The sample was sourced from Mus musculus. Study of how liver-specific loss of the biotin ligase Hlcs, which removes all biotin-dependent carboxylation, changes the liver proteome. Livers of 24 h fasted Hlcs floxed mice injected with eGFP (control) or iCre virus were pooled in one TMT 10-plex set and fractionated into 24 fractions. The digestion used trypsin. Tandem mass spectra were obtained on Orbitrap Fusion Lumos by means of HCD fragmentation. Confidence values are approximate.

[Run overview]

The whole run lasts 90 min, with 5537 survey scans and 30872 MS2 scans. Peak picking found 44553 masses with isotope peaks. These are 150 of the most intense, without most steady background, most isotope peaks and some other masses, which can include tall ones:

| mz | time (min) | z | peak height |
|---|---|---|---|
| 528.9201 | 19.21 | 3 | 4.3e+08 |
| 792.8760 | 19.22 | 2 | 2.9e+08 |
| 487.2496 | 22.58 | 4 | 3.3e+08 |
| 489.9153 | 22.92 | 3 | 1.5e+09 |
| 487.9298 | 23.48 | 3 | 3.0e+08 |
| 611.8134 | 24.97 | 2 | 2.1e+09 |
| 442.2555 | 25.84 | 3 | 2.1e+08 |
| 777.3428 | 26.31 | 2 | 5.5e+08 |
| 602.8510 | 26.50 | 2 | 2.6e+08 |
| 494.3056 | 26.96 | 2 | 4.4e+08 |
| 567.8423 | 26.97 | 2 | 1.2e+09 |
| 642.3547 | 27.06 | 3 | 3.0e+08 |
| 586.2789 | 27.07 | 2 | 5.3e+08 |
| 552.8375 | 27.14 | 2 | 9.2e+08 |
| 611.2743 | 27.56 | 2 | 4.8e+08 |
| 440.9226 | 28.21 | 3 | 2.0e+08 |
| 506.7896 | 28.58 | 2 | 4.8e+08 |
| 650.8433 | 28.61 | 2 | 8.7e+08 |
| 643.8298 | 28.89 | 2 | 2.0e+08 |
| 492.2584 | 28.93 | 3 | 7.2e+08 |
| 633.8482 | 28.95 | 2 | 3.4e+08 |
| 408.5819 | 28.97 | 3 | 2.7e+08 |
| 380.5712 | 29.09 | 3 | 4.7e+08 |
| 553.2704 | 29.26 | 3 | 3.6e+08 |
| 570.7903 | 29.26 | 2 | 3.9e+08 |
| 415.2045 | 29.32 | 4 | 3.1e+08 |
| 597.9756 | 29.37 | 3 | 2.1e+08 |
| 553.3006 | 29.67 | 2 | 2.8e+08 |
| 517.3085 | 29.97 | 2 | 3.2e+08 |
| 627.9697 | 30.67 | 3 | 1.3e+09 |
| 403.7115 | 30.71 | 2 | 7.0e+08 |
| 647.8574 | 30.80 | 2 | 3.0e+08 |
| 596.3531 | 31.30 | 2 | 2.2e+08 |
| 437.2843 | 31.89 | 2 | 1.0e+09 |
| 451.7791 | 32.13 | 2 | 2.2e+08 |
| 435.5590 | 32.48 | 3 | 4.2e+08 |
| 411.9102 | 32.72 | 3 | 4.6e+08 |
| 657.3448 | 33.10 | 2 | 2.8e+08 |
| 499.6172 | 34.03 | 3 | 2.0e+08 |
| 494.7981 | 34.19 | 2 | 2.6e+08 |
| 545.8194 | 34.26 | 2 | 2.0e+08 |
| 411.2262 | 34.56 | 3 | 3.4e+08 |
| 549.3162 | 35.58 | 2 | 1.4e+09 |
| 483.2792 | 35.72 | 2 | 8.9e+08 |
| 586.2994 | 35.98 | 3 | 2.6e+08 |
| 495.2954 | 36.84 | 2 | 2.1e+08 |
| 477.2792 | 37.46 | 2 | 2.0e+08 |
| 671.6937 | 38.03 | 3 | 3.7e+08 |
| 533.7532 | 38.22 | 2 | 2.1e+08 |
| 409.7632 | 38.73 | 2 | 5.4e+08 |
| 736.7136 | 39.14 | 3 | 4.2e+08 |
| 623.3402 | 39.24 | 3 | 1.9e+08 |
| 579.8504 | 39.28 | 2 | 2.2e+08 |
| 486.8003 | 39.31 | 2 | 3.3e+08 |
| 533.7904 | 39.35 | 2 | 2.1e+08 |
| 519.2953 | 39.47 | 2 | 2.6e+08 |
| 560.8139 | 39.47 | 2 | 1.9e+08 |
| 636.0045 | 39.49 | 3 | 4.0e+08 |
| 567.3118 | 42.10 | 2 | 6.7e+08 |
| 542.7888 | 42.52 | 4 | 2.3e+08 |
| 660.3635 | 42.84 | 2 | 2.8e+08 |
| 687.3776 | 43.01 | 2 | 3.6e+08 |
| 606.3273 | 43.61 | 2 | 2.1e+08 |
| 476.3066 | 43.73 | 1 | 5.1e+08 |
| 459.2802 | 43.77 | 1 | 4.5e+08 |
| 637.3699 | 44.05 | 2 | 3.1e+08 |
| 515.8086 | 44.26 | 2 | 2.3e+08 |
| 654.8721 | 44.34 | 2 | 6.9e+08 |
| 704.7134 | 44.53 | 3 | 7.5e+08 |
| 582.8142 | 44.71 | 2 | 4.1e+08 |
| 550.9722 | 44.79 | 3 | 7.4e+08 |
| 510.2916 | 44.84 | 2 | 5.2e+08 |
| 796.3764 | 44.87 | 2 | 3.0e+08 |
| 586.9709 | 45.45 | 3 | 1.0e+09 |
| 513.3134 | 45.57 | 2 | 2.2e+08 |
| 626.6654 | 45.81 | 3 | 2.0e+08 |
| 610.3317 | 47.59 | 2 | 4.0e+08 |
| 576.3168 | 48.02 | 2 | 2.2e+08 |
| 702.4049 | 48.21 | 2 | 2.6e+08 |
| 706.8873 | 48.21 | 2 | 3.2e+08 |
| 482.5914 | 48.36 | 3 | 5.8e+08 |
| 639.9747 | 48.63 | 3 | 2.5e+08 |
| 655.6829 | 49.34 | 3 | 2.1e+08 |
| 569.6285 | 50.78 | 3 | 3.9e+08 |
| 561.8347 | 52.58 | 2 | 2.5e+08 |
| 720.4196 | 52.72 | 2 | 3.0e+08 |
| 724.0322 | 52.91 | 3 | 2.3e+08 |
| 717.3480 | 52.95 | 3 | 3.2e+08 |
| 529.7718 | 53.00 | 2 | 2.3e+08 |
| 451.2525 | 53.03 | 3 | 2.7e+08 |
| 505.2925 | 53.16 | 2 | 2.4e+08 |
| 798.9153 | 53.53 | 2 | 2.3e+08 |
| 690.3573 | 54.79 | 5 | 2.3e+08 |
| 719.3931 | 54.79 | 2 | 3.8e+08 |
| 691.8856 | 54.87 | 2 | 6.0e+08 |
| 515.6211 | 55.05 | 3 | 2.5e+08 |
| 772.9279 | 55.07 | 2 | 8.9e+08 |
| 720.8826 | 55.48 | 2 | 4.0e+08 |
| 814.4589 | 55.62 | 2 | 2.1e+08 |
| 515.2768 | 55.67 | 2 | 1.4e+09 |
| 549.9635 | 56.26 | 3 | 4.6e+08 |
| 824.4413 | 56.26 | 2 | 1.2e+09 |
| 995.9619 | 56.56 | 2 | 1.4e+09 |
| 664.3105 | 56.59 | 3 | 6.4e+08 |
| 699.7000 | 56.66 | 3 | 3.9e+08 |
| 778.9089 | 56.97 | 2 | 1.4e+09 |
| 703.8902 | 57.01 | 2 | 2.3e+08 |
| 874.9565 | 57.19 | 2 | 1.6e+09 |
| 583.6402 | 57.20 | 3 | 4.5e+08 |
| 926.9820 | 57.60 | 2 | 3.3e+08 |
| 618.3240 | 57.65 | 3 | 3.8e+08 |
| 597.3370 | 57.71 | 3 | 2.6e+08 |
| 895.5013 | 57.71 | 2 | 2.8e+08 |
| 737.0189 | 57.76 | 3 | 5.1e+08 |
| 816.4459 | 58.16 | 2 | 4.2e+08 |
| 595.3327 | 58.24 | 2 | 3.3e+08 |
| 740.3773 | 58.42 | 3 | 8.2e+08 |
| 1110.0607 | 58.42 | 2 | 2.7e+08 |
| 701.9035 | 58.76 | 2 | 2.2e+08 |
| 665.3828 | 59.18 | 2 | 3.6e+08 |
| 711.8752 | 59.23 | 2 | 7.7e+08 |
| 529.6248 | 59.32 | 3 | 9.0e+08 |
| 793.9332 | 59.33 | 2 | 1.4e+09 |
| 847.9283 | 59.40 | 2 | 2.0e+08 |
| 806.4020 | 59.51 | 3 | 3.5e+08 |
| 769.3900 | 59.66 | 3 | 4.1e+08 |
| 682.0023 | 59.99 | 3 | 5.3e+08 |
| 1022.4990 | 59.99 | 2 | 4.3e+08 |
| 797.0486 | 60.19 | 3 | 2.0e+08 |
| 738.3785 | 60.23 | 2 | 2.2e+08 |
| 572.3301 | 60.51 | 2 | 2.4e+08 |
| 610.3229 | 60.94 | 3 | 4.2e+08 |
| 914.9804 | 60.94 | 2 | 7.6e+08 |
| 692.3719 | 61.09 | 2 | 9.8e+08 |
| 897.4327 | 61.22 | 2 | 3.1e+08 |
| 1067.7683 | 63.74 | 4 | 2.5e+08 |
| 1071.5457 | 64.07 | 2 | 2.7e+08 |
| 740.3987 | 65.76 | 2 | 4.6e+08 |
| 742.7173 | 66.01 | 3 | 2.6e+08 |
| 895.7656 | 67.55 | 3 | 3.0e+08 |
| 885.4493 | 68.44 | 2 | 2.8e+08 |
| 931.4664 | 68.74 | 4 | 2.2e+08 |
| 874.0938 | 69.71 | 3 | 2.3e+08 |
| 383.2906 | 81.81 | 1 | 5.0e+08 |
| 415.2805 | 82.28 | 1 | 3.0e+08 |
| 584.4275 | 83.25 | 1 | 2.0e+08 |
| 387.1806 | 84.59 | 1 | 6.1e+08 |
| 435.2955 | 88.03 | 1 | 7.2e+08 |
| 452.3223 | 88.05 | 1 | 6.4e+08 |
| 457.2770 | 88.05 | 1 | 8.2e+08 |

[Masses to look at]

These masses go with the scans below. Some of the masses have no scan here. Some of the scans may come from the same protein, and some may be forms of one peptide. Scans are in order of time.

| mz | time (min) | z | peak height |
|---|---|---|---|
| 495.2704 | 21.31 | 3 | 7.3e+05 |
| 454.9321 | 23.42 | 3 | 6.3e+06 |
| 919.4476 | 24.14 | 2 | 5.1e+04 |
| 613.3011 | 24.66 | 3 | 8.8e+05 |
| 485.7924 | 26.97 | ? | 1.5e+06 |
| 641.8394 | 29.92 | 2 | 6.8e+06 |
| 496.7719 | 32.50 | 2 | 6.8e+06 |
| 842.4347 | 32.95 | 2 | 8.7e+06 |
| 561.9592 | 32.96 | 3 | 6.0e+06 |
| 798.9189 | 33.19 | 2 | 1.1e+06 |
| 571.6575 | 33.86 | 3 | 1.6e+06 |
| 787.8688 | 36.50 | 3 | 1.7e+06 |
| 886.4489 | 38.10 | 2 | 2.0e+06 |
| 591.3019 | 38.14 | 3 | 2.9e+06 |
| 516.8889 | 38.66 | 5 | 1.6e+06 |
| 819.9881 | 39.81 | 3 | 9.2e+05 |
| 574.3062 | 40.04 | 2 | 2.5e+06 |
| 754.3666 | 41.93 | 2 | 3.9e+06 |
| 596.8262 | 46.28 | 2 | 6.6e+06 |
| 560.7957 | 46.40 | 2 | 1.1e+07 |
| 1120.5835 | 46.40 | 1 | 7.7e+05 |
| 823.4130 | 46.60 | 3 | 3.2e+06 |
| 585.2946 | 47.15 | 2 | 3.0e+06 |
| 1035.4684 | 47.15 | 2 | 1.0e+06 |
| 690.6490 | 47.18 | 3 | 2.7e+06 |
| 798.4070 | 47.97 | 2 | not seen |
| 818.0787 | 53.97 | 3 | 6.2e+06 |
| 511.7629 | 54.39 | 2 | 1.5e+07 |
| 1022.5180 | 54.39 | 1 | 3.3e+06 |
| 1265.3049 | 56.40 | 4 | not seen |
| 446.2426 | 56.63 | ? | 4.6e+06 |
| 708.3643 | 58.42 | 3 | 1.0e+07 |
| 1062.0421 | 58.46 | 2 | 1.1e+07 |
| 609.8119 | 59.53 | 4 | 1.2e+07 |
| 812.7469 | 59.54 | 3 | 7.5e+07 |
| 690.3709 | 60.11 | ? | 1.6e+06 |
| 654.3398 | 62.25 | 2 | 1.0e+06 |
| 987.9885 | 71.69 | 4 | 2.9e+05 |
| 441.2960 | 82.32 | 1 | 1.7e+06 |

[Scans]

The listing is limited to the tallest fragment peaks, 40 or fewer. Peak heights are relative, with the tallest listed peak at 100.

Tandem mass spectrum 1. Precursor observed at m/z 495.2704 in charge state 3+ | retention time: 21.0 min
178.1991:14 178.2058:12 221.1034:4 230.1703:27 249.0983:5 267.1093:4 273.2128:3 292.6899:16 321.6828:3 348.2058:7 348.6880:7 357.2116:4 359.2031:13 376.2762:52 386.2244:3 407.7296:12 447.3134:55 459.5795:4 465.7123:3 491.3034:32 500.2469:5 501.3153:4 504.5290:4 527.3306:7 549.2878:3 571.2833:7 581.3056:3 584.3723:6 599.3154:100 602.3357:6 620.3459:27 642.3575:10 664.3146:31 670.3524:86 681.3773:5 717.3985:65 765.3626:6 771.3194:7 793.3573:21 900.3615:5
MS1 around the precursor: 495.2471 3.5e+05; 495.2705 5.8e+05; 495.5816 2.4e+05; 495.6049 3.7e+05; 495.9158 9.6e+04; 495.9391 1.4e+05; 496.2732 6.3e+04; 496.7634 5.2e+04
Proposed peptides:
1. VVREDAPPEDK(tmt) (almost certain)
Assigned peaks: 230.17: intact tag, 359.20: y_4++, 376.28: y_1, 407.73: y_5++, 491.30: y_2, 500.25: int. VRED, 581.31: b_5-H2O, 599.32: b_5, 602.34: y_3-H2O, 620.35: y_3, 642.36: a_6, 670.35: b_6, 717.40: y_4

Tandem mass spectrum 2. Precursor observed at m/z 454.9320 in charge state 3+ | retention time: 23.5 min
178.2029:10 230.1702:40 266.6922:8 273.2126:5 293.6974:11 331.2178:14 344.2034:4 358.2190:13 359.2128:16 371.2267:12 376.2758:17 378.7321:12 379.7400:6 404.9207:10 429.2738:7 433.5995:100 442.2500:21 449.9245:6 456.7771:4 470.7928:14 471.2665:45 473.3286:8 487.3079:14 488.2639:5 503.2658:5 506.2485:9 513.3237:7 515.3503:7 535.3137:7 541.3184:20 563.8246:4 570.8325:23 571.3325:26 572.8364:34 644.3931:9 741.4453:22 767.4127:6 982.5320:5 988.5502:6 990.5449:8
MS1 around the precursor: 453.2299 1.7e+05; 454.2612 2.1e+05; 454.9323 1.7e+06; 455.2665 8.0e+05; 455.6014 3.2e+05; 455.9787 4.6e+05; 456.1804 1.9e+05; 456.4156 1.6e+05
Proposed peptides:
1. (tmt)-EM(ox)VPERK(tmt) (almost certain)
Assigned peaks: 230.17: intact tag, 266.69: y_2++, 359.21: b_1, 371.23: y_4-NH3++, 376.28: y_1, 379.74: y_4++, 429.27: y_5++, 433.60: p-CH4SO+++, 442.25: b_2-CH4SO, 506.25: b_2, 515.35: y_2-NH3, 541.32: b_3-CH4SO, 644.39: y_3-NH3, 741.45: y_4-NH3, 767.41: b_5-CH4SO

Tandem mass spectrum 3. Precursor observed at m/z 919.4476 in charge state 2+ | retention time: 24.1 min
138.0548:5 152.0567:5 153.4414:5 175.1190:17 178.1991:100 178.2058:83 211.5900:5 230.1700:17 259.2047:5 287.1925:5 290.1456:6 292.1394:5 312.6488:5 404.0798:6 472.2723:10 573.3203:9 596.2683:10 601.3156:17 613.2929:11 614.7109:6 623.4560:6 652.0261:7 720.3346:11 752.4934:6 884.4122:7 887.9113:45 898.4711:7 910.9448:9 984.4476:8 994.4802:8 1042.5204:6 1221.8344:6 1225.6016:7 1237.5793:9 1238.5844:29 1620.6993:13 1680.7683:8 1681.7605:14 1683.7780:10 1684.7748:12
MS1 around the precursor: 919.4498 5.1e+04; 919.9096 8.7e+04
Proposed peptides:
1. (tmt)-GGQEPAGAGSPSPPEDR (highly likely)
Assigned peaks: 175.12: y_1, 230.17: intact tag, 287.19: b_1, 290.15: y_2, 472.27: b_3, 573.32: a_4, 596.27: y_5-NH3, 601.32: b_4, 613.29: y_5, 884.41: y_8, 1225.60: b_12, 1237.58: y_13

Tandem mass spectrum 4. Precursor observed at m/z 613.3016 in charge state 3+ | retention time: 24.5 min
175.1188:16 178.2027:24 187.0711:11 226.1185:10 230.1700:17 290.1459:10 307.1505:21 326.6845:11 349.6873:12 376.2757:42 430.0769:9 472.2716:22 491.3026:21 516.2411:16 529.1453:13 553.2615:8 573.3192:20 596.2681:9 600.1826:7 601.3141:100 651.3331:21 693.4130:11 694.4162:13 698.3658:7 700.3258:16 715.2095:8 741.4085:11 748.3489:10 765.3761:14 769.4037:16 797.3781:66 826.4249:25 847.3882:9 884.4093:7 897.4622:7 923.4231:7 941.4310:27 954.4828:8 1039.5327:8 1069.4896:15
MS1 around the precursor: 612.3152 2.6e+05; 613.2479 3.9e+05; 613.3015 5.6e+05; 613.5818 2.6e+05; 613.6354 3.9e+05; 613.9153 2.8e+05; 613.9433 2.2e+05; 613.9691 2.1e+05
Same neutral mass as scan 3, at another charge and at about the same time. Shared peaks include scan 3's b_3, b_4, y_1, y_2 and y_8.
Proposed peptides:
1. (tmt)-GGQEPAGAGSPSPPEDR (almost certain)
Assigned peaks: 175.12: y_1, 226.12: int. PAG, 230.17: intact tag, 290.15: y_2, 307.15: y_5++, 472.27: b_3, 516.24: y_4, 573.32: a_4, 596.27: y_5-NH3, 601.31: b_4, 698.37: b_5, 700.33: y_6, 741.41: a_6, 769.40: b_6, 797.38: y_7, 826.42: b_7, 884.41: y_8, 897.46: b_8, 923.42: y_9-H2O, 941.43: y_9, 954.48: b_9, 1069.49: y_11

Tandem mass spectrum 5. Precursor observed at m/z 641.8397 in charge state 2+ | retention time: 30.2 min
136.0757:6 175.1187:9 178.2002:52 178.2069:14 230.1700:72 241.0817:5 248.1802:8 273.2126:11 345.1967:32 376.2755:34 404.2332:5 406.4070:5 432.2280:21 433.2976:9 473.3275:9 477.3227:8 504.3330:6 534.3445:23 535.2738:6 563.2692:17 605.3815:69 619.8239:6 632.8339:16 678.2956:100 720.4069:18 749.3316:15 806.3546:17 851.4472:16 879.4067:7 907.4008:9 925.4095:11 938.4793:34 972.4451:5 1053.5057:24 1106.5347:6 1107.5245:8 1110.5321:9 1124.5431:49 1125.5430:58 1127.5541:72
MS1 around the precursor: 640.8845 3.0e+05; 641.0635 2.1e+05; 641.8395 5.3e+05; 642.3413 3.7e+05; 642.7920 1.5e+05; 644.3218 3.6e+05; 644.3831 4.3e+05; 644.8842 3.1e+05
Proposed peptides:
1. (tmt)-DSMDAGTK(tmt) (almost certain)
Assigned peaks: 230.17: intact tag, 345.20: b_1, 376.28: y_1, 404.23: a_2, 432.23: b_2, 477.32: y_2, 534.34: y_3, 535.27: a_3, 563.27: b_3, 605.38: y_4, 632.83: p-H2O++, 678.30: b_4, 720.41: y_5, 749.33: b_5, 806.35: b_6, 851.45: y_6, 879.41: a_7, 907.40: b_7, 938.48: y_7

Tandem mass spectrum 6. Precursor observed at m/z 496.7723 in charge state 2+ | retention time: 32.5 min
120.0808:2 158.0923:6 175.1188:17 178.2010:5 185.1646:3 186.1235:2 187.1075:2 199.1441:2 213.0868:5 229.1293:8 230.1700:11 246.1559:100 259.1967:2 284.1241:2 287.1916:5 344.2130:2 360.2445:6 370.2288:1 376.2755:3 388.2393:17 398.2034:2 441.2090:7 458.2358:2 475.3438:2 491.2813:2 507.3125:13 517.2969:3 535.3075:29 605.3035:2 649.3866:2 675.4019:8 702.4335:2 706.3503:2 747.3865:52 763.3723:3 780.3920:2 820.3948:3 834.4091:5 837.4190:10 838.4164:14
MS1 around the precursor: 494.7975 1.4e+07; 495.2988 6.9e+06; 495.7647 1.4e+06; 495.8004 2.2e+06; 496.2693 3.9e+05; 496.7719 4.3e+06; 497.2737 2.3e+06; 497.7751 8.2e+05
Proposed peptides:
1. (tmt)-GTFPDAR (almost certain)
Assigned peaks: 120.08: F immonium, 158.09: y_1-NH3, 175.12: y_1, 213.09: int. PD, 229.13: y_2-NH3, 230.17: intact tag, 246.16: y_2, 259.20: a_1, 284.12: int. PDA, 287.19: b_1, 360.24: a_2, 370.23: b_2-H2O, 388.24: b_2, 441.21: y_4-NH3, 458.24: y_4, 507.31: a_3, 517.30: b_3-H2O, 535.31: b_3, 605.30: y_5, 706.35: y_6, 747.39: b_5

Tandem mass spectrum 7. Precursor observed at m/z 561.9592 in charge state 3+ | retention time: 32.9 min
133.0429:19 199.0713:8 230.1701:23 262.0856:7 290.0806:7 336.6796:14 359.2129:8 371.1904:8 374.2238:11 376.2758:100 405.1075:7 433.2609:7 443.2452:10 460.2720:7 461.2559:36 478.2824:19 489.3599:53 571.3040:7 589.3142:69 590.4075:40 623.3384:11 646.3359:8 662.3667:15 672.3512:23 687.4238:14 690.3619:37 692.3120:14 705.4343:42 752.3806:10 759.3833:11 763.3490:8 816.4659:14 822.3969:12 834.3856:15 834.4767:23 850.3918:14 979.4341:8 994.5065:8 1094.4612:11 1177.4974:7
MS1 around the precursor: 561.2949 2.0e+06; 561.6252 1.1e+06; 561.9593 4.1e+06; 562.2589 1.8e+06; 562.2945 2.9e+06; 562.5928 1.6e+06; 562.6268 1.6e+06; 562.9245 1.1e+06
Proposed peptides:
1. (tmt)-SGSQTC(cam)EDTLK(tmt) (almost certain)
Assigned peaks: 133.04: C(cam) immonium, 230.17: intact tag, 262.09: int. TC(cam), 290.08: int. C(cam)E, 374.22: b_2, 376.28: y_1, 405.11: int. C(cam)ED, 433.26: a_3, 443.25: b_3-H2O, 461.26: b_3, 489.36: y_2, 571.30: b_4-H2O, 589.31: b_4, 590.41: y_3, 662.37: a_5, 672.35: b_5-H2O, 687.42: y_4-H2O, 690.36: b_5, 705.43: y_4, 816.47: y_5-H2O, 822.40: a_6, 834.48: y_5, 850.39: b_6, 979.43: b_7, 994.51: y_6, 1094.46: b_8, 1177.50: b_9-H2O

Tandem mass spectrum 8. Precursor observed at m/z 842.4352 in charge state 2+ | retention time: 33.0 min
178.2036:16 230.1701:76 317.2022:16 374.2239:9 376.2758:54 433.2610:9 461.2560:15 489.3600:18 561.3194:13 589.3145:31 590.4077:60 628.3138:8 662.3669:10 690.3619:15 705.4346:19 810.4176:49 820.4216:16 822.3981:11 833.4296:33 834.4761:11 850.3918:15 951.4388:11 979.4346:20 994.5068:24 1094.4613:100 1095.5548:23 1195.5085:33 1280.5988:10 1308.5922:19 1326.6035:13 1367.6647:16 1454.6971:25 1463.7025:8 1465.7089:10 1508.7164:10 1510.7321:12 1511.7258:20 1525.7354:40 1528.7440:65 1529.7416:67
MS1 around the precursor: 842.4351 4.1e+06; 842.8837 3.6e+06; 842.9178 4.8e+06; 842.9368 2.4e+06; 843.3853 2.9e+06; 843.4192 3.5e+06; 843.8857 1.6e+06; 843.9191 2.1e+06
The same neutral mass as scan 7, in a different charge state and at about the same time. The peaks in common include scan 7's b_7, b_8, y_1, y_2, y_3, y_4, y_5 and y_6.
Proposed peptides:
1. (tmt)-SGSQTC(cam)EDTLK(tmt) (almost certain)
Assigned peaks: 230.17: intact tag, 317.20: b_1, 374.22: b_2, 376.28: y_1, 433.26: a_3, 461.26: b_3, 489.36: y_2, 561.32: a_4, 589.31: b_4, 590.41: y_3, 662.37: a_5, 690.36: b_5, 705.43: y_4, 822.40: a_6, 833.43: p-H2O++, 834.48: y_5, 850.39: b_6, 951.44: a_7, 979.43: b_7, 994.51: y_6, 1094.46: b_8, 1095.55: y_7, 1195.51: b_9, 1280.60: a_10, 1308.59: b_10, 1367.66: y_10

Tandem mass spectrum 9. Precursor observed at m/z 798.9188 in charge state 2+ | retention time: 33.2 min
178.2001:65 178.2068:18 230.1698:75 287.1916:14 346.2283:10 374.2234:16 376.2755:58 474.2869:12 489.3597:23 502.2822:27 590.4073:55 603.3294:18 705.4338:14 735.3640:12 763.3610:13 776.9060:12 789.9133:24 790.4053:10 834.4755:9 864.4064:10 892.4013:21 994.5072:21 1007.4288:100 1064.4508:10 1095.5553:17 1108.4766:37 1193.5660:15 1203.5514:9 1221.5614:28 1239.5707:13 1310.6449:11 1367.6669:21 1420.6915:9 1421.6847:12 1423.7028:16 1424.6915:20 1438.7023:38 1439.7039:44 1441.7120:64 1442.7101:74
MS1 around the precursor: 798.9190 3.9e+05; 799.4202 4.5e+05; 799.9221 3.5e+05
Compared with scan 7, the neutral mass is about 87.03 Da lighter. The peaks in common include scan 7's y_1, y_2, y_3, y_4, y_5 and y_6. Moved by the same mass: scan 7's b_2 to 287.19 (b_1 here), b_3 to 374.22 (b_2 here), b_4 to 502.28 (b_3 here), b_5 to 603.33 (b_4 here), b_6 to 763.36 (b_5 here).
Proposed peptides:
1. (tmt)-GSQTC(cam)EDTLK(tmt) (almost certain)
Assigned peaks: 230.17: intact tag, 287.19: b_1, 346.23: a_2, 374.22: b_2, 376.28: y_1, 474.29: a_3, 489.36: y_2, 502.28: b_3, 590.41: y_3, 603.33: b_4, 705.43: y_4, 735.36: a_5, 763.36: b_5, 789.91: p-H2O++, 790.41: p-NH3++, 834.48: y_5, 864.41: a_6, 892.40: b_6, 994.51: y_6, 1007.43: b_7, 1095.56: y_7, 1108.48: b_8, 1193.57: a_9, 1203.55: b_9-H2O, 1221.56: b_9, 1310.64: y_9

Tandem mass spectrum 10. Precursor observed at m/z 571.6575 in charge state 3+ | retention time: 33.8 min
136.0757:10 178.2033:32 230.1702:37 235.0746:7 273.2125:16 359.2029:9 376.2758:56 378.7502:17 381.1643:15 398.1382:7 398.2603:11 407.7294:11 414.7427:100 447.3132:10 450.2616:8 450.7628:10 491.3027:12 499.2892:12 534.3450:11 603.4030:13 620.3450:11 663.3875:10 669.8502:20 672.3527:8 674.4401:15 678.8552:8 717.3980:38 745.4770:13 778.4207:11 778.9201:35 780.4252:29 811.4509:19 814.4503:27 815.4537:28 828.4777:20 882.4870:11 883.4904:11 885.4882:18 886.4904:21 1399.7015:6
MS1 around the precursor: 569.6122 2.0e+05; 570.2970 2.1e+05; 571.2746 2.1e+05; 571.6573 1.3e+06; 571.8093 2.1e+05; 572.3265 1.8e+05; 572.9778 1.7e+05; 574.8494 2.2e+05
Relative to scan 1, this peptide measures about 229.16 Da heavier. The peaks in common include that scan's y_1, y_2, y_3, y_4, y_4++ and y_5++. Shifted by that mass: scan 1's b_5 to 828.48.
Proposed peptides:
1. (tmt)-VVREDAPPEDK(tmt) (almost certain)
Assigned peaks: 230.17: intact tag, 359.20: y_4++, 376.28: y_1, 407.73: y_5++, 414.74: b_5++, 450.26: b_6++, 491.30: y_2, 620.35: y_3, 717.40: y_4, 811.45: b_5-NH3, 814.45: y_5, 815.45: y_5 isotope, 828.48: b_5, 882.49: b_6-NH3, 883.49: b_6-NH3 isotope, 885.49: y_6

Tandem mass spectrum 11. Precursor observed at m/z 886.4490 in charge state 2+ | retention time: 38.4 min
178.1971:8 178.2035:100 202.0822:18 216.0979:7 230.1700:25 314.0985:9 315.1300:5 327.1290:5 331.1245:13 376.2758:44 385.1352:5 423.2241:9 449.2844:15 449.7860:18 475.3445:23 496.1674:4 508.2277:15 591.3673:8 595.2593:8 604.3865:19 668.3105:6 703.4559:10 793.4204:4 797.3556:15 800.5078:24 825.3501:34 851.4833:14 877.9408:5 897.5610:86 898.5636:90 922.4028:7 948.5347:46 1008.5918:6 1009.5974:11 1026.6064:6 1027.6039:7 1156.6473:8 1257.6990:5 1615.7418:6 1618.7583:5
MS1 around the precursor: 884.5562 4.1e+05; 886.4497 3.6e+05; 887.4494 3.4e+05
Proposed peptides:
1. SNEANTEEPPVEVK(tmt) (almost certain)
Assigned peaks: 202.08: b_2, 230.17: intact tag, 314.10: b_3-NH3, 315.13: int. NEA, 331.12: b_3, 376.28: y_1, 385.14: b_4-NH3, 423.22: int. EPPV, 475.34: y_2, 604.39: y_3, 703.46: y_4, 800.51: y_5, 877.94: p-NH3++, 897.56: y_6, 898.56: y_6 isotope, 1008.59: y_7-H2O, 1026.61: y_7, 1027.60: y_7 isotope

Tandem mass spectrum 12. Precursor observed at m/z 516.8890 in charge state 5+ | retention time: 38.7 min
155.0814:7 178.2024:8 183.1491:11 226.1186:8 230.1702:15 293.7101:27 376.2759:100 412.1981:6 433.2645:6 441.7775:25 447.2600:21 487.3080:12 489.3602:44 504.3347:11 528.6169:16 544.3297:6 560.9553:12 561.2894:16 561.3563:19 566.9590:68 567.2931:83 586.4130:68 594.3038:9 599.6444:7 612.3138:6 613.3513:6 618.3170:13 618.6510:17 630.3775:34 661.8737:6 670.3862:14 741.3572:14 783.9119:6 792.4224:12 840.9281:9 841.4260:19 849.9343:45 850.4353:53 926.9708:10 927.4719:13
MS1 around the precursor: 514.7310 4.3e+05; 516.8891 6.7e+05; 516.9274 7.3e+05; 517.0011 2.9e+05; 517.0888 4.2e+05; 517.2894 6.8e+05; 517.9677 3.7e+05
Proposed peptides:
1. RRK(tmt)PDQTLDEDDPGAAPLK(tmt) (highly likely)
Assigned peaks: 155.08: int. PG, 226.12: int. PGA, 230.17: intact tag, 293.71: y_3++, 376.28: y_1, 433.26: b_5-NH3++, 441.78: b_5++, 447.26: b_9+++, 489.36: y_2, 528.62: b_11+++, 566.96: b_12+++, 567.29: b_12+++ isotope, 586.41: y_3, 618.32: b_14+++, 618.65: b_14+++ isotope, 661.87: b_9-NH3++, 670.39: b_9++, 783.91: b_11-NH3++, 792.42: b_11++, 840.93: b_12-H2O++, 841.43: b_12-NH3++, 849.93: b_12++, 850.44: b_12++ isotope, 926.97: b_14++, 927.47: b_14++ isotope

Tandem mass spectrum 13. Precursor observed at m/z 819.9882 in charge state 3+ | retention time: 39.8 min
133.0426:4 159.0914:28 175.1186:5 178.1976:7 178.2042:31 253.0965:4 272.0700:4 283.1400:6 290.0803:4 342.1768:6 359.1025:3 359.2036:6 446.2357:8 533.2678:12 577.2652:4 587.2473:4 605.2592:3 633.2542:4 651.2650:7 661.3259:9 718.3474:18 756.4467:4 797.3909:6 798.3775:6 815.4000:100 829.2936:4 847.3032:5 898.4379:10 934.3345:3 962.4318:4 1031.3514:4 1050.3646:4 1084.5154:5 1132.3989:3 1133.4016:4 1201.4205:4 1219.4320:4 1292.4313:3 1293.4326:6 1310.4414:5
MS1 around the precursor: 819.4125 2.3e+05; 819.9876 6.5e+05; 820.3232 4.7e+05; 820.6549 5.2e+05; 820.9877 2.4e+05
Proposed peptides:
1. EC(cam)SEFGHSDTC(cam)WM(ox)PGQSSPSR (almost certain)
Assigned peaks: 133.04: C(cam) immonium, 159.09: W immonium, 175.12: y_1, 272.07: b_2-H2O, 283.14: int. PGQ, 290.08: b_2, 342.18: y_3-NH3, 359.10: b_3-H2O, 359.20: y_3, 446.24: y_4, 533.27: y_5, 661.33: y_6, 718.35: y_7, 797.39: y_8-H2O, 798.38: y_8-NH3, 815.40: y_8, 829.29: b_7-H2O, 847.30: b_7, 898.44: y_9-CH4SO, 934.33: b_8, 962.43: y_9, 1031.35: b_9-H2O, 1084.52: y_10-CH4SO, 1132.40: b_10-H2O, 1133.40: b_10-H2O isotope, 1292.43: b_11-H2O, 1310.44: b_11

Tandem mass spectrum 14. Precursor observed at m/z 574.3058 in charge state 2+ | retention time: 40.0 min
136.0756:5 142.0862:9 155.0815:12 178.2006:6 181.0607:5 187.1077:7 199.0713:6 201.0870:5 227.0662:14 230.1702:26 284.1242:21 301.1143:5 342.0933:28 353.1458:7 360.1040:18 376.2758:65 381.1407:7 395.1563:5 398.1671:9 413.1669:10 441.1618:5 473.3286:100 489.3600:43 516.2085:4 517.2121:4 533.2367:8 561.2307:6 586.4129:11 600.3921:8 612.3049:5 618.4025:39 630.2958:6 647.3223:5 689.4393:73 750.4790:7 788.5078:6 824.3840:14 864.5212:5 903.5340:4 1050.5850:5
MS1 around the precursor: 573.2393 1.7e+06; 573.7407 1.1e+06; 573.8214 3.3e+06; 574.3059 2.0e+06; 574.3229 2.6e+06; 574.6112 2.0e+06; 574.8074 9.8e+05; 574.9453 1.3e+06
Proposed peptides:
1. EDDVAELK(tmt) (almost certain)
Assigned peaks: 201.09: int. AE, 227.07: b_2-H2O, 230.17: intact tag, 342.09: b_3-H2O, 360.10: b_3, 376.28: y_1, 441.16: b_4-H2O, 489.36: y_2, 600.39: y_3-H2O, 618.40: y_3, 689.44: y_4, 788.51: y_5, 903.53: y_6

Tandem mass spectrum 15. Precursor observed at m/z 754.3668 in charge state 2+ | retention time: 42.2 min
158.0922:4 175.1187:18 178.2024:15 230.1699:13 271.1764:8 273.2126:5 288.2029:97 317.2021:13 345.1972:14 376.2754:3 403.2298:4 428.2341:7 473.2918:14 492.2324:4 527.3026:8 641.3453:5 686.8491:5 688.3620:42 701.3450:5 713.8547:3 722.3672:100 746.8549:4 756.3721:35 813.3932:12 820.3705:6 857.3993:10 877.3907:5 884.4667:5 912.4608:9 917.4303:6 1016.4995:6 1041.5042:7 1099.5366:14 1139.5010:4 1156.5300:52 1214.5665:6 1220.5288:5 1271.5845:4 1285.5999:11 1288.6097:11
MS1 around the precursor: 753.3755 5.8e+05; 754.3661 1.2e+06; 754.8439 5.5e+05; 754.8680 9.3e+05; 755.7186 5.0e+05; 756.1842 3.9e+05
Proposed peptides:
1. (tmt)-DM(ox)VNDGVEDLR (almost certain)
Assigned peaks: 158.09: y_1-NH3, 175.12: y_1, 230.17: intact tag, 271.18: y_2-NH3, 288.20: y_2, 317.20: a_1, 345.20: b_1, 403.23: y_3, 428.23: b_2-CH4SO, 492.23: b_2, 527.30: b_3-CH4SO, 641.35: b_4-CH4SO, 688.36: y_6, 722.37: p-CH4SO++, 756.37: b_5-CH4SO, 813.39: b_6-CH4SO, 820.37: b_5, 877.39: b_6, 912.46: b_7-CH4SO, 917.43: y_8, 1016.50: y_9, 1041.50: b_8-CH4SO, 1099.54: y_10-CH4SO, 1156.53: b_9-CH4SO, 1220.53: b_9

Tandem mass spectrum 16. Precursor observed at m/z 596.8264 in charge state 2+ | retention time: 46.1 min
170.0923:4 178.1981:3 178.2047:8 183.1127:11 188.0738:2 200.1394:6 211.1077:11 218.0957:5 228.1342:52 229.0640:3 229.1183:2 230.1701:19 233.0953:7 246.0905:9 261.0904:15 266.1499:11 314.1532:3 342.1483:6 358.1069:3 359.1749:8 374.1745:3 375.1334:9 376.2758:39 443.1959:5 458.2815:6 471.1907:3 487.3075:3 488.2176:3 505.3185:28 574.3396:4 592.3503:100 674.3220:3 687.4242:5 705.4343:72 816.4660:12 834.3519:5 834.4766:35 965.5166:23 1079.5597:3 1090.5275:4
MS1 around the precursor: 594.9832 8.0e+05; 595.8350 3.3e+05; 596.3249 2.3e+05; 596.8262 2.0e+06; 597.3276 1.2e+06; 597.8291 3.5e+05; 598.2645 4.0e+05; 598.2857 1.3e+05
Proposed peptides:
1. LNMELSEK(tmt) (almost certain)
Assigned peaks: 200.14: a_2, 211.11: b_2-NH3, 218.10: int. NM-CO, 228.13: b_2, 230.17: intact tag, 233.10: int. ME-CO, 246.09: int. NM, 261.09: int. ME, 342.15: b_3-NH3, 359.17: b_3, 374.17: int. MEL, 375.13: int. NME, 376.28: y_1, 471.19: b_4-NH3, 487.31: y_2-H2O, 488.22: b_4, 505.32: y_2, 574.34: y_3-H2O, 592.35: y_3, 687.42: y_4-H2O, 705.43: y_4, 816.47: y_5-H2O, 834.48: y_5, 965.52: y_6, 1079.56: y_7

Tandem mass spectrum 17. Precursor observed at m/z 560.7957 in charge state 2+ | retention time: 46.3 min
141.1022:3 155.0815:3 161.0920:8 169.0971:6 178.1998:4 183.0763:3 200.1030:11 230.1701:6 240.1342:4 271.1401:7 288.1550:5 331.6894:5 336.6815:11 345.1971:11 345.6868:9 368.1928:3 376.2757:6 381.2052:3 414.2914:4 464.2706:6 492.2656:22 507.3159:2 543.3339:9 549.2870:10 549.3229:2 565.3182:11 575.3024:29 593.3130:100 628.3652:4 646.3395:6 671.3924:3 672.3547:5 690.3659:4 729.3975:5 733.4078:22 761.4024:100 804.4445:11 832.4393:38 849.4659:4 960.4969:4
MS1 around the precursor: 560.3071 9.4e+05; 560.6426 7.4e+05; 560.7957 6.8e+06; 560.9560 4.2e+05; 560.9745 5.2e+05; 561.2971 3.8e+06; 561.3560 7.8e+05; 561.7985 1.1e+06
Proposed peptides:
1. (tmt)-DFTPAAQAA (almost certain)
Assigned peaks: 141.10: int. PA-CO, 161.09: y_2, 169.10: int. PA, 200.10: int. AQ, 230.17: intact tag, 240.13: int. PAA, 271.14: y_3-H2O, 345.20: b_1, 368.19: int. PAAQ, 464.27: a_2, 492.27: b_2, 565.32: a_3, 575.30: b_3-H2O, 593.31: b_3, 672.35: b_4-H2O, 690.37: b_4, 733.41: a_5, 761.40: b_5, 804.44: a_6, 832.44: b_6, 960.50: b_7

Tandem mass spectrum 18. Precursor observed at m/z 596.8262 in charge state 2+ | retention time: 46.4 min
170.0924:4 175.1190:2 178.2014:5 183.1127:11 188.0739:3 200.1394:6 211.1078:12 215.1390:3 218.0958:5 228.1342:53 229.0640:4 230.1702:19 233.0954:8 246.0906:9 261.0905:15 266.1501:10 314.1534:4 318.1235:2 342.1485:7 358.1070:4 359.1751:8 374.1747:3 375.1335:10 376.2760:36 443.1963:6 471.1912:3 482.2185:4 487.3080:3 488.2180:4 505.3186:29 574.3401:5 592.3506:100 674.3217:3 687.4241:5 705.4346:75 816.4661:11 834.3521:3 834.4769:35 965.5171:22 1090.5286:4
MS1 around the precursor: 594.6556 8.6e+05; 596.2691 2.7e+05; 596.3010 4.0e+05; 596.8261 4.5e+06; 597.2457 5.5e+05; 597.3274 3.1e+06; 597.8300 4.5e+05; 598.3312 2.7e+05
Same precursor as scan 16 and at about the same time. The peaks in common include scan 16's b_3, b_4, y_1, y_2, y_3, y_4, y_5 and y_6.
Proposed peptides:
1. LNMELSEK(tmt) (almost certain)
Assigned peaks: 200.14: a_2, 211.11: b_2-NH3, 218.10: int. NM-CO, 228.13: b_2, 230.17: intact tag, 233.10: int. ME-CO, 246.09: int. NM, 261.09: int. ME, 342.15: b_3-NH3, 359.18: b_3, 374.17: int. MEL, 375.13: int. NME, 376.28: y_1, 471.19: b_4-NH3, 487.31: y_2-H2O, 488.22: b_4, 505.32: y_2, 574.34: y_3-H2O, 592.35: y_3, 687.42: y_4-H2O, 705.43: y_4, 816.47: y_5-H2O, 834.48: y_5, 965.52: y_6

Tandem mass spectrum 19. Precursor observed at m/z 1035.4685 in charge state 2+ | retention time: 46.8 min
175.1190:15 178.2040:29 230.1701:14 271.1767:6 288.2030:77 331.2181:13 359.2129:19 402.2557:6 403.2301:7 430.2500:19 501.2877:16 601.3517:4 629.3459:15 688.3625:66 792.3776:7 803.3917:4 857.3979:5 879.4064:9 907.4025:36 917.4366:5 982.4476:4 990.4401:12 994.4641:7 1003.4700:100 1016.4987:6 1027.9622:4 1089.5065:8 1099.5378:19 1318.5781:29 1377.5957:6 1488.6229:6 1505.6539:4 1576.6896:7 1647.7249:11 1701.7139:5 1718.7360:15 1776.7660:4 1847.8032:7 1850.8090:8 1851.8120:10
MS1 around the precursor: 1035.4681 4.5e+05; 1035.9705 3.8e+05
Relative to scan 15, this peptide measures about 562.20 Da heavier. Recurring here: that scan's y_1, y_2, y_3, y_6, y_8 and y_9. Shifted by that mass: that scan's b_1 to 907.40 (b_6 here).
Proposed peptides:
1. (tmt)-EAAQM(diox)DM(ox)VNDGVEDLR (highly likely)
Assigned peaks: 175.12: y_1, 230.17: intact tag, 271.18: y_2-NH3, 288.20: y_2, 331.22: a_1, 359.21: b_1, 402.26: a_2, 403.23: y_3, 430.25: b_2, 501.29: b_3, 601.35: a_4, 629.35: b_4, 688.36: y_6, 792.38: b_5, 803.39: y_7, 879.41: a_6, 907.40: b_6, 917.44: y_8, 990.44: b_7-CH4SO, 1003.47: p-CH4SO++, 1016.50: y_9, 1089.51: b_8-CH4SO, 1099.54: y_10-CH4SO, 1318.58: b_10-CH4SO, 1377.60: y_12-CH4SO, 1505.65: y_13-CH4SO, 1576.69: y_14-CH4SO, 1647.72: y_15-CH4SO, 1718.74: b_14-CH4SO

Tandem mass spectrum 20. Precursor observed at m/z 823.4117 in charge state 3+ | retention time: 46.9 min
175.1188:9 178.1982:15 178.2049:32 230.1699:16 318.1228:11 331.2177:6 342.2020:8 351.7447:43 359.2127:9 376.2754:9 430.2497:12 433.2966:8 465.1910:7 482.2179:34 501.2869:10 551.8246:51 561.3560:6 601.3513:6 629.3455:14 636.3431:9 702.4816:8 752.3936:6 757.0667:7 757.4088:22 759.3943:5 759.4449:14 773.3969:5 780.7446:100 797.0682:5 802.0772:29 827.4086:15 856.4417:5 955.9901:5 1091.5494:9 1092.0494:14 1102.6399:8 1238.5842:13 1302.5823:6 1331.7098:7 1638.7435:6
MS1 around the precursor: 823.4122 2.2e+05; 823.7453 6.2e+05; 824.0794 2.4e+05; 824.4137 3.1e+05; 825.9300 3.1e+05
Against scan 19, the neutral mass is about 398.29 Da heavier. The peaks in common include scan 19's b_1, b_2, b_3 and b_4.
Proposed peptides:
1. (tmt)-EAAQM(ox)DM(ox)VNDGVEDLRGK(tmt) (almost certain)
Assigned peaks: 230.17: intact tag, 331.22: a_1, 351.74: y_4++, 359.21: b_1, 376.28: y_1, 430.25: b_2, 433.30: y_2, 501.29: b_3, 551.82: y_8++, 601.35: a_4, 629.35: b_4, 702.48: y_4, 802.08: p-CH4SO+++, 827.41: b_6-CH4SO, 1102.64: y_8, 1302.58: b_10-CH4SO, 1331.71: y_10

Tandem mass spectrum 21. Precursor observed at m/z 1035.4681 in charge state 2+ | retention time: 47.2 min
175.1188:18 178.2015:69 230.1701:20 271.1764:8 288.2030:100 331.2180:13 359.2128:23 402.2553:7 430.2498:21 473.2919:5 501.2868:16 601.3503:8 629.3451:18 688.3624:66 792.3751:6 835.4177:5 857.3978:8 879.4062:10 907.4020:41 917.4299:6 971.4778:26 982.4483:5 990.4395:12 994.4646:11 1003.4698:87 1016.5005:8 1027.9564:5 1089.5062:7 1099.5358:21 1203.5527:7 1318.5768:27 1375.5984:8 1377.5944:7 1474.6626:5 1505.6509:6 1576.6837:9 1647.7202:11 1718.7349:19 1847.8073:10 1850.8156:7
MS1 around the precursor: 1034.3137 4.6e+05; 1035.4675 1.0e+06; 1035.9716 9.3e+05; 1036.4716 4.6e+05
Same precursor as scan 19 and at about the same time. Recurring here: that scan's b_4, b_5, b_6, y_1, y_2, y_6, y_8 and y_9.
Proposed peptides:
1. (tmt)-EAAQM(diox)DM(ox)VNDGVEDLR (highly likely)
Assigned peaks: 175.12: y_1, 230.17: intact tag, 271.18: y_2-NH3, 288.20: y_2, 331.22: a_1, 359.21: b_1, 402.26: a_2, 430.25: b_2, 473.29: a_3, 501.29: b_3, 601.35: a_4, 629.35: b_4, 688.36: y_6, 792.38: b_5, 879.41: a_6, 907.40: b_6, 917.43: y_8, 990.44: b_7-CH4SO, 1003.47: p-CH4SO++, 1016.50: y_9, 1089.51: b_8-CH4SO, 1099.54: y_10-CH4SO, 1203.55: b_9-CH4SO, 1318.58: b_10-CH4SO, 1375.60: b_11-CH4SO, 1377.59: y_12-CH4SO, 1474.66: b_12-CH4SO, 1505.65: y_13-CH4SO, 1576.68: y_14-CH4SO, 1647.72: y_15-CH4SO, 1718.73: b_14-CH4SO

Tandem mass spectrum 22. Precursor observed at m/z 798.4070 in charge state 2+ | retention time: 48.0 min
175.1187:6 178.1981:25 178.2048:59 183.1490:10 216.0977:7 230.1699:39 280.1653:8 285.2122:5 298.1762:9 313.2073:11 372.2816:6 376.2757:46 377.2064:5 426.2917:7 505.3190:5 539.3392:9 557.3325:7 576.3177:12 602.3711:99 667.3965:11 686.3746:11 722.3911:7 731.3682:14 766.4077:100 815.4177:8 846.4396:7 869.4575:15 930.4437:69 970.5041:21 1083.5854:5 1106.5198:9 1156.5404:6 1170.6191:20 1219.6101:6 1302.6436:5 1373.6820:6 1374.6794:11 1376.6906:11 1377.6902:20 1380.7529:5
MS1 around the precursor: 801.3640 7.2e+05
Proposed peptides:
1. (tmt)-M(ox)LMEEDPEK(tmt) (almost certain)
Assigned peaks: 230.17: intact tag, 376.28: y_1, 377.21: b_1, 426.29: b_2-CH4SO, 505.32: y_2, 557.33: b_3-CH4SO, 602.37: y_3, 686.37: b_4-CH4SO, 766.41: p-CH4SO++, 815.42: b_5-CH4SO, 846.44: y_5, 930.44: b_6-CH4SO, 1106.52: y_7, 1156.54: b_8-CH4SO, 1219.61: y_8

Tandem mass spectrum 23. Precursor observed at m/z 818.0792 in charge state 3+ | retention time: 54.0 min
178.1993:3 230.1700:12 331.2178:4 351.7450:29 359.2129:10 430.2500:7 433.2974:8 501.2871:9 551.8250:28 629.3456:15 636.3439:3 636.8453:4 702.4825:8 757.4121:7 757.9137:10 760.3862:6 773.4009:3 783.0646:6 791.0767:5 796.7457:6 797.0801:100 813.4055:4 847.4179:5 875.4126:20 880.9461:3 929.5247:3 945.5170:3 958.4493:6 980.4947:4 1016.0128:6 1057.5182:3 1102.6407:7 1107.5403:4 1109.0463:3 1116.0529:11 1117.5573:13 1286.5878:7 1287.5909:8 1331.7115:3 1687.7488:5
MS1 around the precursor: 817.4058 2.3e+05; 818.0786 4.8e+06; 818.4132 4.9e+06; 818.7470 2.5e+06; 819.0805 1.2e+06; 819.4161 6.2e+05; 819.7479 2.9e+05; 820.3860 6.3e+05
Relative to scan 20, the neutral mass is about 16.00 Da lighter. The peaks in common include scan 20's b_3, b_4, y_2, y_4, y_4++, y_8, y_8++ and y_10.
Proposed peptides:
1. (tmt)-EAAQMDM(ox)VNDGVEDLRGK(tmt) (almost certain)
Assigned peaks: 230.17: intact tag, 331.22: a_1, 351.75: y_4++, 359.21: b_1, 430.25: b_2, 433.30: y_2, 501.29: b_3, 551.83: y_8++, 629.35: b_4, 702.48: y_4, 760.39: b_5, 796.75: p-CH4SO+++, 847.42: a_6, 875.41: b_6, 929.52: y_6-NH3, 958.45: b_7-CH4SO, 1057.52: b_8-CH4SO, 1102.64: y_8, 1286.59: b_10-CH4SO, 1287.59: b_10-CH4SO isotope, 1331.71: y_10

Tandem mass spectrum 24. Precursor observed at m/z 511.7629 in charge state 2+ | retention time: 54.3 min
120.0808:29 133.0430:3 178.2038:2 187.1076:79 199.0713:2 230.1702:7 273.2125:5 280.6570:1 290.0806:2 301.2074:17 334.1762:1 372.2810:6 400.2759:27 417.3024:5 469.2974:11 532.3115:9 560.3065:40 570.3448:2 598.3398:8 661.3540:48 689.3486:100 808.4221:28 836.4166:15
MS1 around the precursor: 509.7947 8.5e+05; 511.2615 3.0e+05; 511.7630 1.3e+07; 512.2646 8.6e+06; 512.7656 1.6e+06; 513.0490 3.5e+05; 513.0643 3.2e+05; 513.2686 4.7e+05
Proposed peptides:
1. (tmt)-AVC(cam)EFPA (almost certain)
Assigned peaks: 120.08: F immonium, 133.04: C(cam) immonium, 187.11: y_2, 230.17: intact tag, 273.21: a_1, 290.08: int. C(cam)E, 301.21: b_1, 334.18: y_3, 372.28: a_2, 400.28: b_2, 532.31: a_3, 560.31: b_3, 661.35: a_4, 689.35: b_4, 808.42: a_5, 836.42: b_5

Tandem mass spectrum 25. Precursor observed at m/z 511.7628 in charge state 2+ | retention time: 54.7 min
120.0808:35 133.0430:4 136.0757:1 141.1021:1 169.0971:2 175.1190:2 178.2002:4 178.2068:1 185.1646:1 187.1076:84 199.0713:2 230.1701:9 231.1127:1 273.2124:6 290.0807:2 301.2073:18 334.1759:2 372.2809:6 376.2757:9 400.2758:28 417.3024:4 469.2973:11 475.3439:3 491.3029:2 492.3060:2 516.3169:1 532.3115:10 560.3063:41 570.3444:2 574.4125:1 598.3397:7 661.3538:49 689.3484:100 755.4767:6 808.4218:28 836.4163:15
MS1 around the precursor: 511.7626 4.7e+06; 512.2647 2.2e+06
Same precursor as scan 24 and at about the same time. Shared peaks include that scan's b_1, b_2, b_3, b_4, b_5, y_2 and y_3.
Proposed peptides:
1. (tmt)-AVC(cam)EFPA (highly likely)
Assigned peaks: 120.08: F immonium, 133.04: C(cam) immonium, 169.10: y_2-H2O, 187.11: y_2, 230.17: intact tag, 273.21: a_1, 290.08: int. C(cam)E, 301.21: b_1, 334.18: y_3, 372.28: a_2, 400.28: b_2, 532.31: a_3, 560.31: b_3, 661.35: a_4, 689.35: b_4, 808.42: a_5, 836.42: b_5

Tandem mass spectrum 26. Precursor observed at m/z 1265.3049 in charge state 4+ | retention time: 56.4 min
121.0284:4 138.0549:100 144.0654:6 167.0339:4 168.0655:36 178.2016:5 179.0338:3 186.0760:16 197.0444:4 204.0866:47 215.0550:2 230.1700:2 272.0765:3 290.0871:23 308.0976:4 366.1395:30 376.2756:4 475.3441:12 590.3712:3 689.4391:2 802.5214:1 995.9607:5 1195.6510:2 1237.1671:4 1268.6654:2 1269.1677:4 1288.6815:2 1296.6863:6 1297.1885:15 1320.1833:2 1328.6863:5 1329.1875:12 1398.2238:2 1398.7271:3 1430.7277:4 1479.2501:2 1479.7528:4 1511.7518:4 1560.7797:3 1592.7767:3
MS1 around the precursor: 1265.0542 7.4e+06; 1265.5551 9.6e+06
Proposed peptides: unknown

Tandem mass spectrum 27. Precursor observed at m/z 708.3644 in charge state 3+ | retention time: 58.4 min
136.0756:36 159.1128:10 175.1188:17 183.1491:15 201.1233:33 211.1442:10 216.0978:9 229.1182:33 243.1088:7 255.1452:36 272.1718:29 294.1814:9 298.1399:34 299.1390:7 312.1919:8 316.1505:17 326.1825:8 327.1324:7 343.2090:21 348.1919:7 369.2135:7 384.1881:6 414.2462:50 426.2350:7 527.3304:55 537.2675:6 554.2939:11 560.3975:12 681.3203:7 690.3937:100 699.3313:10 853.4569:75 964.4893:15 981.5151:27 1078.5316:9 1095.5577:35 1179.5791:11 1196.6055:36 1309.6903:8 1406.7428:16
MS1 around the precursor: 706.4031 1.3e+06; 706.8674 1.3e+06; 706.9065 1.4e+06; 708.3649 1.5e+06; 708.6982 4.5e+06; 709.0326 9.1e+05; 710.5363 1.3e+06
Proposed peptides:
1. VESVTGGSPLTNQYYLAAPR (almost certain)
Assigned peaks: 136.08: Y immonium, 175.12: y_1, 183.15: int. PL-CO, 201.12: a_2, 211.14: int. PL, 216.10: int. TN, 229.12: b_2, 243.11: int. NQ, 255.15: y_2-NH3, 272.17: y_2, 294.18: int. PLT-H2O, 298.14: b_3-H2O, 299.14: int. YY-CO, 312.19: int. PLT, 316.15: b_3, 326.18: y_3-NH3, 327.13: int. YY, 343.21: y_3, 348.19: int. YLA, 414.25: y_4, 426.24: int. PLTN, 527.33: y_5, 554.29: int. PLTNQ, 690.39: y_6, 699.33: b_8-H2O, 853.46: y_7, 964.49: y_8-NH3, 981.52: y_8, 1078.53: y_9-NH3, 1095.56: y_9, 1179.58: y_10-NH3, 1196.61: y_10, 1309.69: y_11, 1406.74: y_12

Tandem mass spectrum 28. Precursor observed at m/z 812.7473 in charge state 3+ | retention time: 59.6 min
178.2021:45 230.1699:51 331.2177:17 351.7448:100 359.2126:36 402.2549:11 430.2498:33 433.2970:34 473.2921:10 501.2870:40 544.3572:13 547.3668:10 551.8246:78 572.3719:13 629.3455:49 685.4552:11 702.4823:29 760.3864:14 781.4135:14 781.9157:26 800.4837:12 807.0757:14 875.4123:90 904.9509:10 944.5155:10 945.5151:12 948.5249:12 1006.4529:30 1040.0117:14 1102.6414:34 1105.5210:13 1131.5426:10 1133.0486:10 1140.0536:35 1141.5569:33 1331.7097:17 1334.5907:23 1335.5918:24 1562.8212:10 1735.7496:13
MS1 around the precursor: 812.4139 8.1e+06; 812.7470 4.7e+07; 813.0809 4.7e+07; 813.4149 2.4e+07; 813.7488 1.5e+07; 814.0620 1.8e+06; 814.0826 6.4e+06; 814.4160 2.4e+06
Compared with scan 23, the neutral mass is about 16.00 Da lighter. The peaks in common include that scan's b_5, b_6, y_2, y_4, y_4++, y_8, y_8++ and y_10.
Proposed peptides:
1. (tmt)-EAAQMDMVNDGVEDLRGK(tmt) (almost certain)
Assigned peaks: 230.17: intact tag, 331.22: a_1, 351.74: y_4++, 359.21: b_1, 402.25: a_2, 430.25: b_2, 433.30: y_2, 473.29: a_3, 501.29: b_3, 551.82: y_8++, 572.37: y_3-NH3, 629.35: b_4, 685.46: y_4-NH3, 702.48: y_4, 760.39: b_5, 781.41: y_12++, 781.92: y_12++ isotope, 800.48: y_5-NH3, 807.08: p-NH3+++, 875.41: b_6, 1006.45: b_7, 1102.64: y_8, 1105.52: b_8, 1331.71: y_10, 1334.59: b_10, 1335.59: b_10 isotope

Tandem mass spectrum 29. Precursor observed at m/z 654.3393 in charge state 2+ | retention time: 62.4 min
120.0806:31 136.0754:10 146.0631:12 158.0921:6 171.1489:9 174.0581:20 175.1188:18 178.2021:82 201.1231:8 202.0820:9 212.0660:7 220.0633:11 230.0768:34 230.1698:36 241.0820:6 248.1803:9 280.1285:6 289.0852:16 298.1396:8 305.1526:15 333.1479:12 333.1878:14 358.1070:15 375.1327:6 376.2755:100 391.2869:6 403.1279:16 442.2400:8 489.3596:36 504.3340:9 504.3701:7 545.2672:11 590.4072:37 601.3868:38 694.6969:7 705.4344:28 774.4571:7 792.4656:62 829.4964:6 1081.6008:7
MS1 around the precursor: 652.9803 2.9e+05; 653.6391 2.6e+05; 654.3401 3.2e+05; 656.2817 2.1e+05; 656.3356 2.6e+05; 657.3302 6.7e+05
Proposed peptides:
1. (ac)-MDNLSDTLK(tmt) (almost certain)
Assigned peaks: 146.06: a_1, 174.06: b_1, 201.12: int. LS, 202.08: int. DN-CO, 230.08: int. DN, 230.17: intact tag, 289.09: b_2, 375.13: a_3, 376.28: y_1, 403.13: b_3, 489.36: y_2, 590.41: y_3, 705.43: y_4, 774.46: y_5-H2O, 792.47: y_5

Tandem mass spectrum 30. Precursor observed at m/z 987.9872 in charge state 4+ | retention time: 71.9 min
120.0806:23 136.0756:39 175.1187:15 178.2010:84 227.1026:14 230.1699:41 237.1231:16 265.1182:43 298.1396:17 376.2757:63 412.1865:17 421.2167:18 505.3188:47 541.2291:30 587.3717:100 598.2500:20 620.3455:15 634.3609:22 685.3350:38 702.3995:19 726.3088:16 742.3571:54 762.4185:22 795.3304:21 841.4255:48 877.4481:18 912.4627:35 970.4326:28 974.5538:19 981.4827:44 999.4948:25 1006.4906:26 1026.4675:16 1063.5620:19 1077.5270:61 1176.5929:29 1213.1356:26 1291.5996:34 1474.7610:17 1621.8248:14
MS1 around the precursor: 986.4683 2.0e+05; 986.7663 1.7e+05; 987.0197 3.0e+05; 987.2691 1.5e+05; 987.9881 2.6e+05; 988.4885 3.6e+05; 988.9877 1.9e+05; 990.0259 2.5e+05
Proposed peptides:
1. (tmt)-DAGPN(deam)GVASYELQAGPEAQELFGLQVAEDQEEK(tmt) (highly likely)
Assigned peaks: 120.08: F immonium, 136.08: Y immonium, 227.10: int. PE, 230.17: intact tag, 298.14: int. PEA, 376.28: y_1, 505.32: y_2, 634.36: y_3, 685.34: b_5, 742.36: b_6, 762.42: y_4, 841.43: b_7, 877.45: y_5, 912.46: b_8, 981.48: b_9-H2O, 999.49: b_9, 1006.49: y_6, 1077.53: y_7, 1176.59: y_8, 1291.60: b_11, 1474.76: y_11, 1621.82: y_12

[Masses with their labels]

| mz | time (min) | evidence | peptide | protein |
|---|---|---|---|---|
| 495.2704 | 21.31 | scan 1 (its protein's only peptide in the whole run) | VVREDAPPEDK(tmt) | Cds2 (rests on one peptide) |
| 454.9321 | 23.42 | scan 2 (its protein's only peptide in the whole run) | (tmt)-EM(ox)VPERK(tmt) | Ppp4r2 (rests on one peptide) |
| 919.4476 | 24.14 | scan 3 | (tmt)-GGQEPAGAGSPSPPEDR | Pcdh1 |
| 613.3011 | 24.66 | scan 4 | (tmt)-GGQEPAGAGSPSPPEDR | Pcdh1 |
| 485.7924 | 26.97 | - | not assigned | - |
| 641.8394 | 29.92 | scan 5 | (tmt)-DSMDAGTK(tmt) | Fam136a |
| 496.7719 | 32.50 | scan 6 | (tmt)-GTFPDAR | Nono |
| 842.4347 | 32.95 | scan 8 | (tmt)-SGSQTC(cam)EDTLK(tmt) | Mbl1 |
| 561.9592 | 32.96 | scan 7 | (tmt)-SGSQTC(cam)EDTLK(tmt) | Mbl1 |
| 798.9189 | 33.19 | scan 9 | (tmt)-GSQTC(cam)EDTLK(tmt) | Mbl1 |
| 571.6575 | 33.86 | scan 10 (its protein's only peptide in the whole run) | (tmt)-VVREDAPPEDK(tmt) | Cds2 (rests on one peptide) |
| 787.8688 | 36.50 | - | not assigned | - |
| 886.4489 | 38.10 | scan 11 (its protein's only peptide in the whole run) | SNEANTEEPPVEVK(tmt) | Ddhd2 (rests on one peptide) |
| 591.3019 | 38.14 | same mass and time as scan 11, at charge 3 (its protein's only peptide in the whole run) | SNEANTEEPPVEVK(tmt) | Ddhd2 (rests on one peptide) |
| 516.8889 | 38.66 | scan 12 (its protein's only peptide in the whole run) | RRK(tmt)PDQTLDEDDPGAAPLK(tmt) | Bsg (rests on one peptide) |
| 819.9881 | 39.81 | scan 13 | EC(cam)SEFGHSDTC(cam)WM(ox)PGQSSPSR | Pcdh1 |
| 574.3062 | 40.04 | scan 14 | EDDVAELK(tmt) | Rap1gds1 |
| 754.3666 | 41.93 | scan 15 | (tmt)-DM(ox)VNDGVEDLR | Gstp1 (or a close relative) |
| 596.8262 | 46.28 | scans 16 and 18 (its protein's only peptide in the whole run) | LNMELSEK(tmt) | Erp29 (rests on one peptide) |
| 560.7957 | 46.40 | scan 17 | (tmt)-DFTPAAQAA | Hbb-b1 (or a close relative) |
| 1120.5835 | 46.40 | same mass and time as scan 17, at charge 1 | (tmt)-DFTPAAQAA | Hbb-b1 (or a close relative) |
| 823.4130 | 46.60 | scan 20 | (tmt)-EAAQM(ox)DM(ox)VNDGVEDLRGK(tmt) | Gstp1 |
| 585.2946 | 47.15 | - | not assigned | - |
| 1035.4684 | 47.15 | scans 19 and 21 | (tmt)-EAAQM(diox)DM(ox)VNDGVEDLR | Gstp1 |
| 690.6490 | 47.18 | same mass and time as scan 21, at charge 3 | (tmt)-EAAQM(diox)DM(ox)VNDGVEDLR | Gstp1 |
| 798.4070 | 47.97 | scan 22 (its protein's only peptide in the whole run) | (tmt)-M(ox)LMEEDPEK(tmt) | Coq7 (rests on one peptide) |
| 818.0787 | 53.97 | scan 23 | (tmt)-EAAQMDM(ox)VNDGVEDLRGK(tmt) | Gstp1 |
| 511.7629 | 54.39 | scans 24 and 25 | (tmt)-AVC(cam)EFPA | Mbl1 |
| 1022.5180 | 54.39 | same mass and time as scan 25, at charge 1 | (tmt)-AVC(cam)EFPA | Mbl1 |
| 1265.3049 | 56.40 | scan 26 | not assigned | - |
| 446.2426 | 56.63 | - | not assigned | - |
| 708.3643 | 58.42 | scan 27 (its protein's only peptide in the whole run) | VESVTGGSPLTNQYYLAAPR | Retsat (rests on one peptide) |
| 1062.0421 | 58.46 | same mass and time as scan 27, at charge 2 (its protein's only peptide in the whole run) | VESVTGGSPLTNQYYLAAPR | Retsat (rests on one peptide) |
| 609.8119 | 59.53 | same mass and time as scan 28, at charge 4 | (tmt)-EAAQMDMVNDGVEDLRGK(tmt) | Gstp1 |
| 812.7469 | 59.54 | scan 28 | (tmt)-EAAQMDMVNDGVEDLRGK(tmt) | Gstp1 |
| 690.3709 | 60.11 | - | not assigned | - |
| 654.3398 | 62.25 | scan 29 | (ac)-MDNLSDTLK(tmt) | Rap1gds1 |
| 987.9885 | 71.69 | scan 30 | (tmt)-DAGPN(deam)GVASYELQAGPEAQELFGLQVAEDQEEK(tmt) | Pcdh1 |
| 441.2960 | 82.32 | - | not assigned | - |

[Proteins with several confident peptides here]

- Scans 3, 4, 13 and 30: 3 peptides of Protocadherin 1 (Pcdh1, F7BJK1). These scans cover residues 35-67, 962-982 and 1001-1017 of its 1077 residues.
- Scans 7, 8, 9, 24 and 25: 3 peptides of Mannose-binding protein A (Mbl1, P39039). These scans cover residues 19-29 and 233-239 of its 239 residues.
- Scans 14 and 29: 2 peptides of Rap1 GTPase-GDP dissociation stimulator 1 (Rap1gds1, E9Q912). These scans cover residues 1-9 and 283-290 of its 607 residues.
- Scans 15, 19, 20, 21, 23 and 28: 3 peptides of Glutathione S-transferase P 1 (Gstp1, P19157). These scans cover residues 86-103 of its 210 residues. 1 of the peptides could also come from a close relative.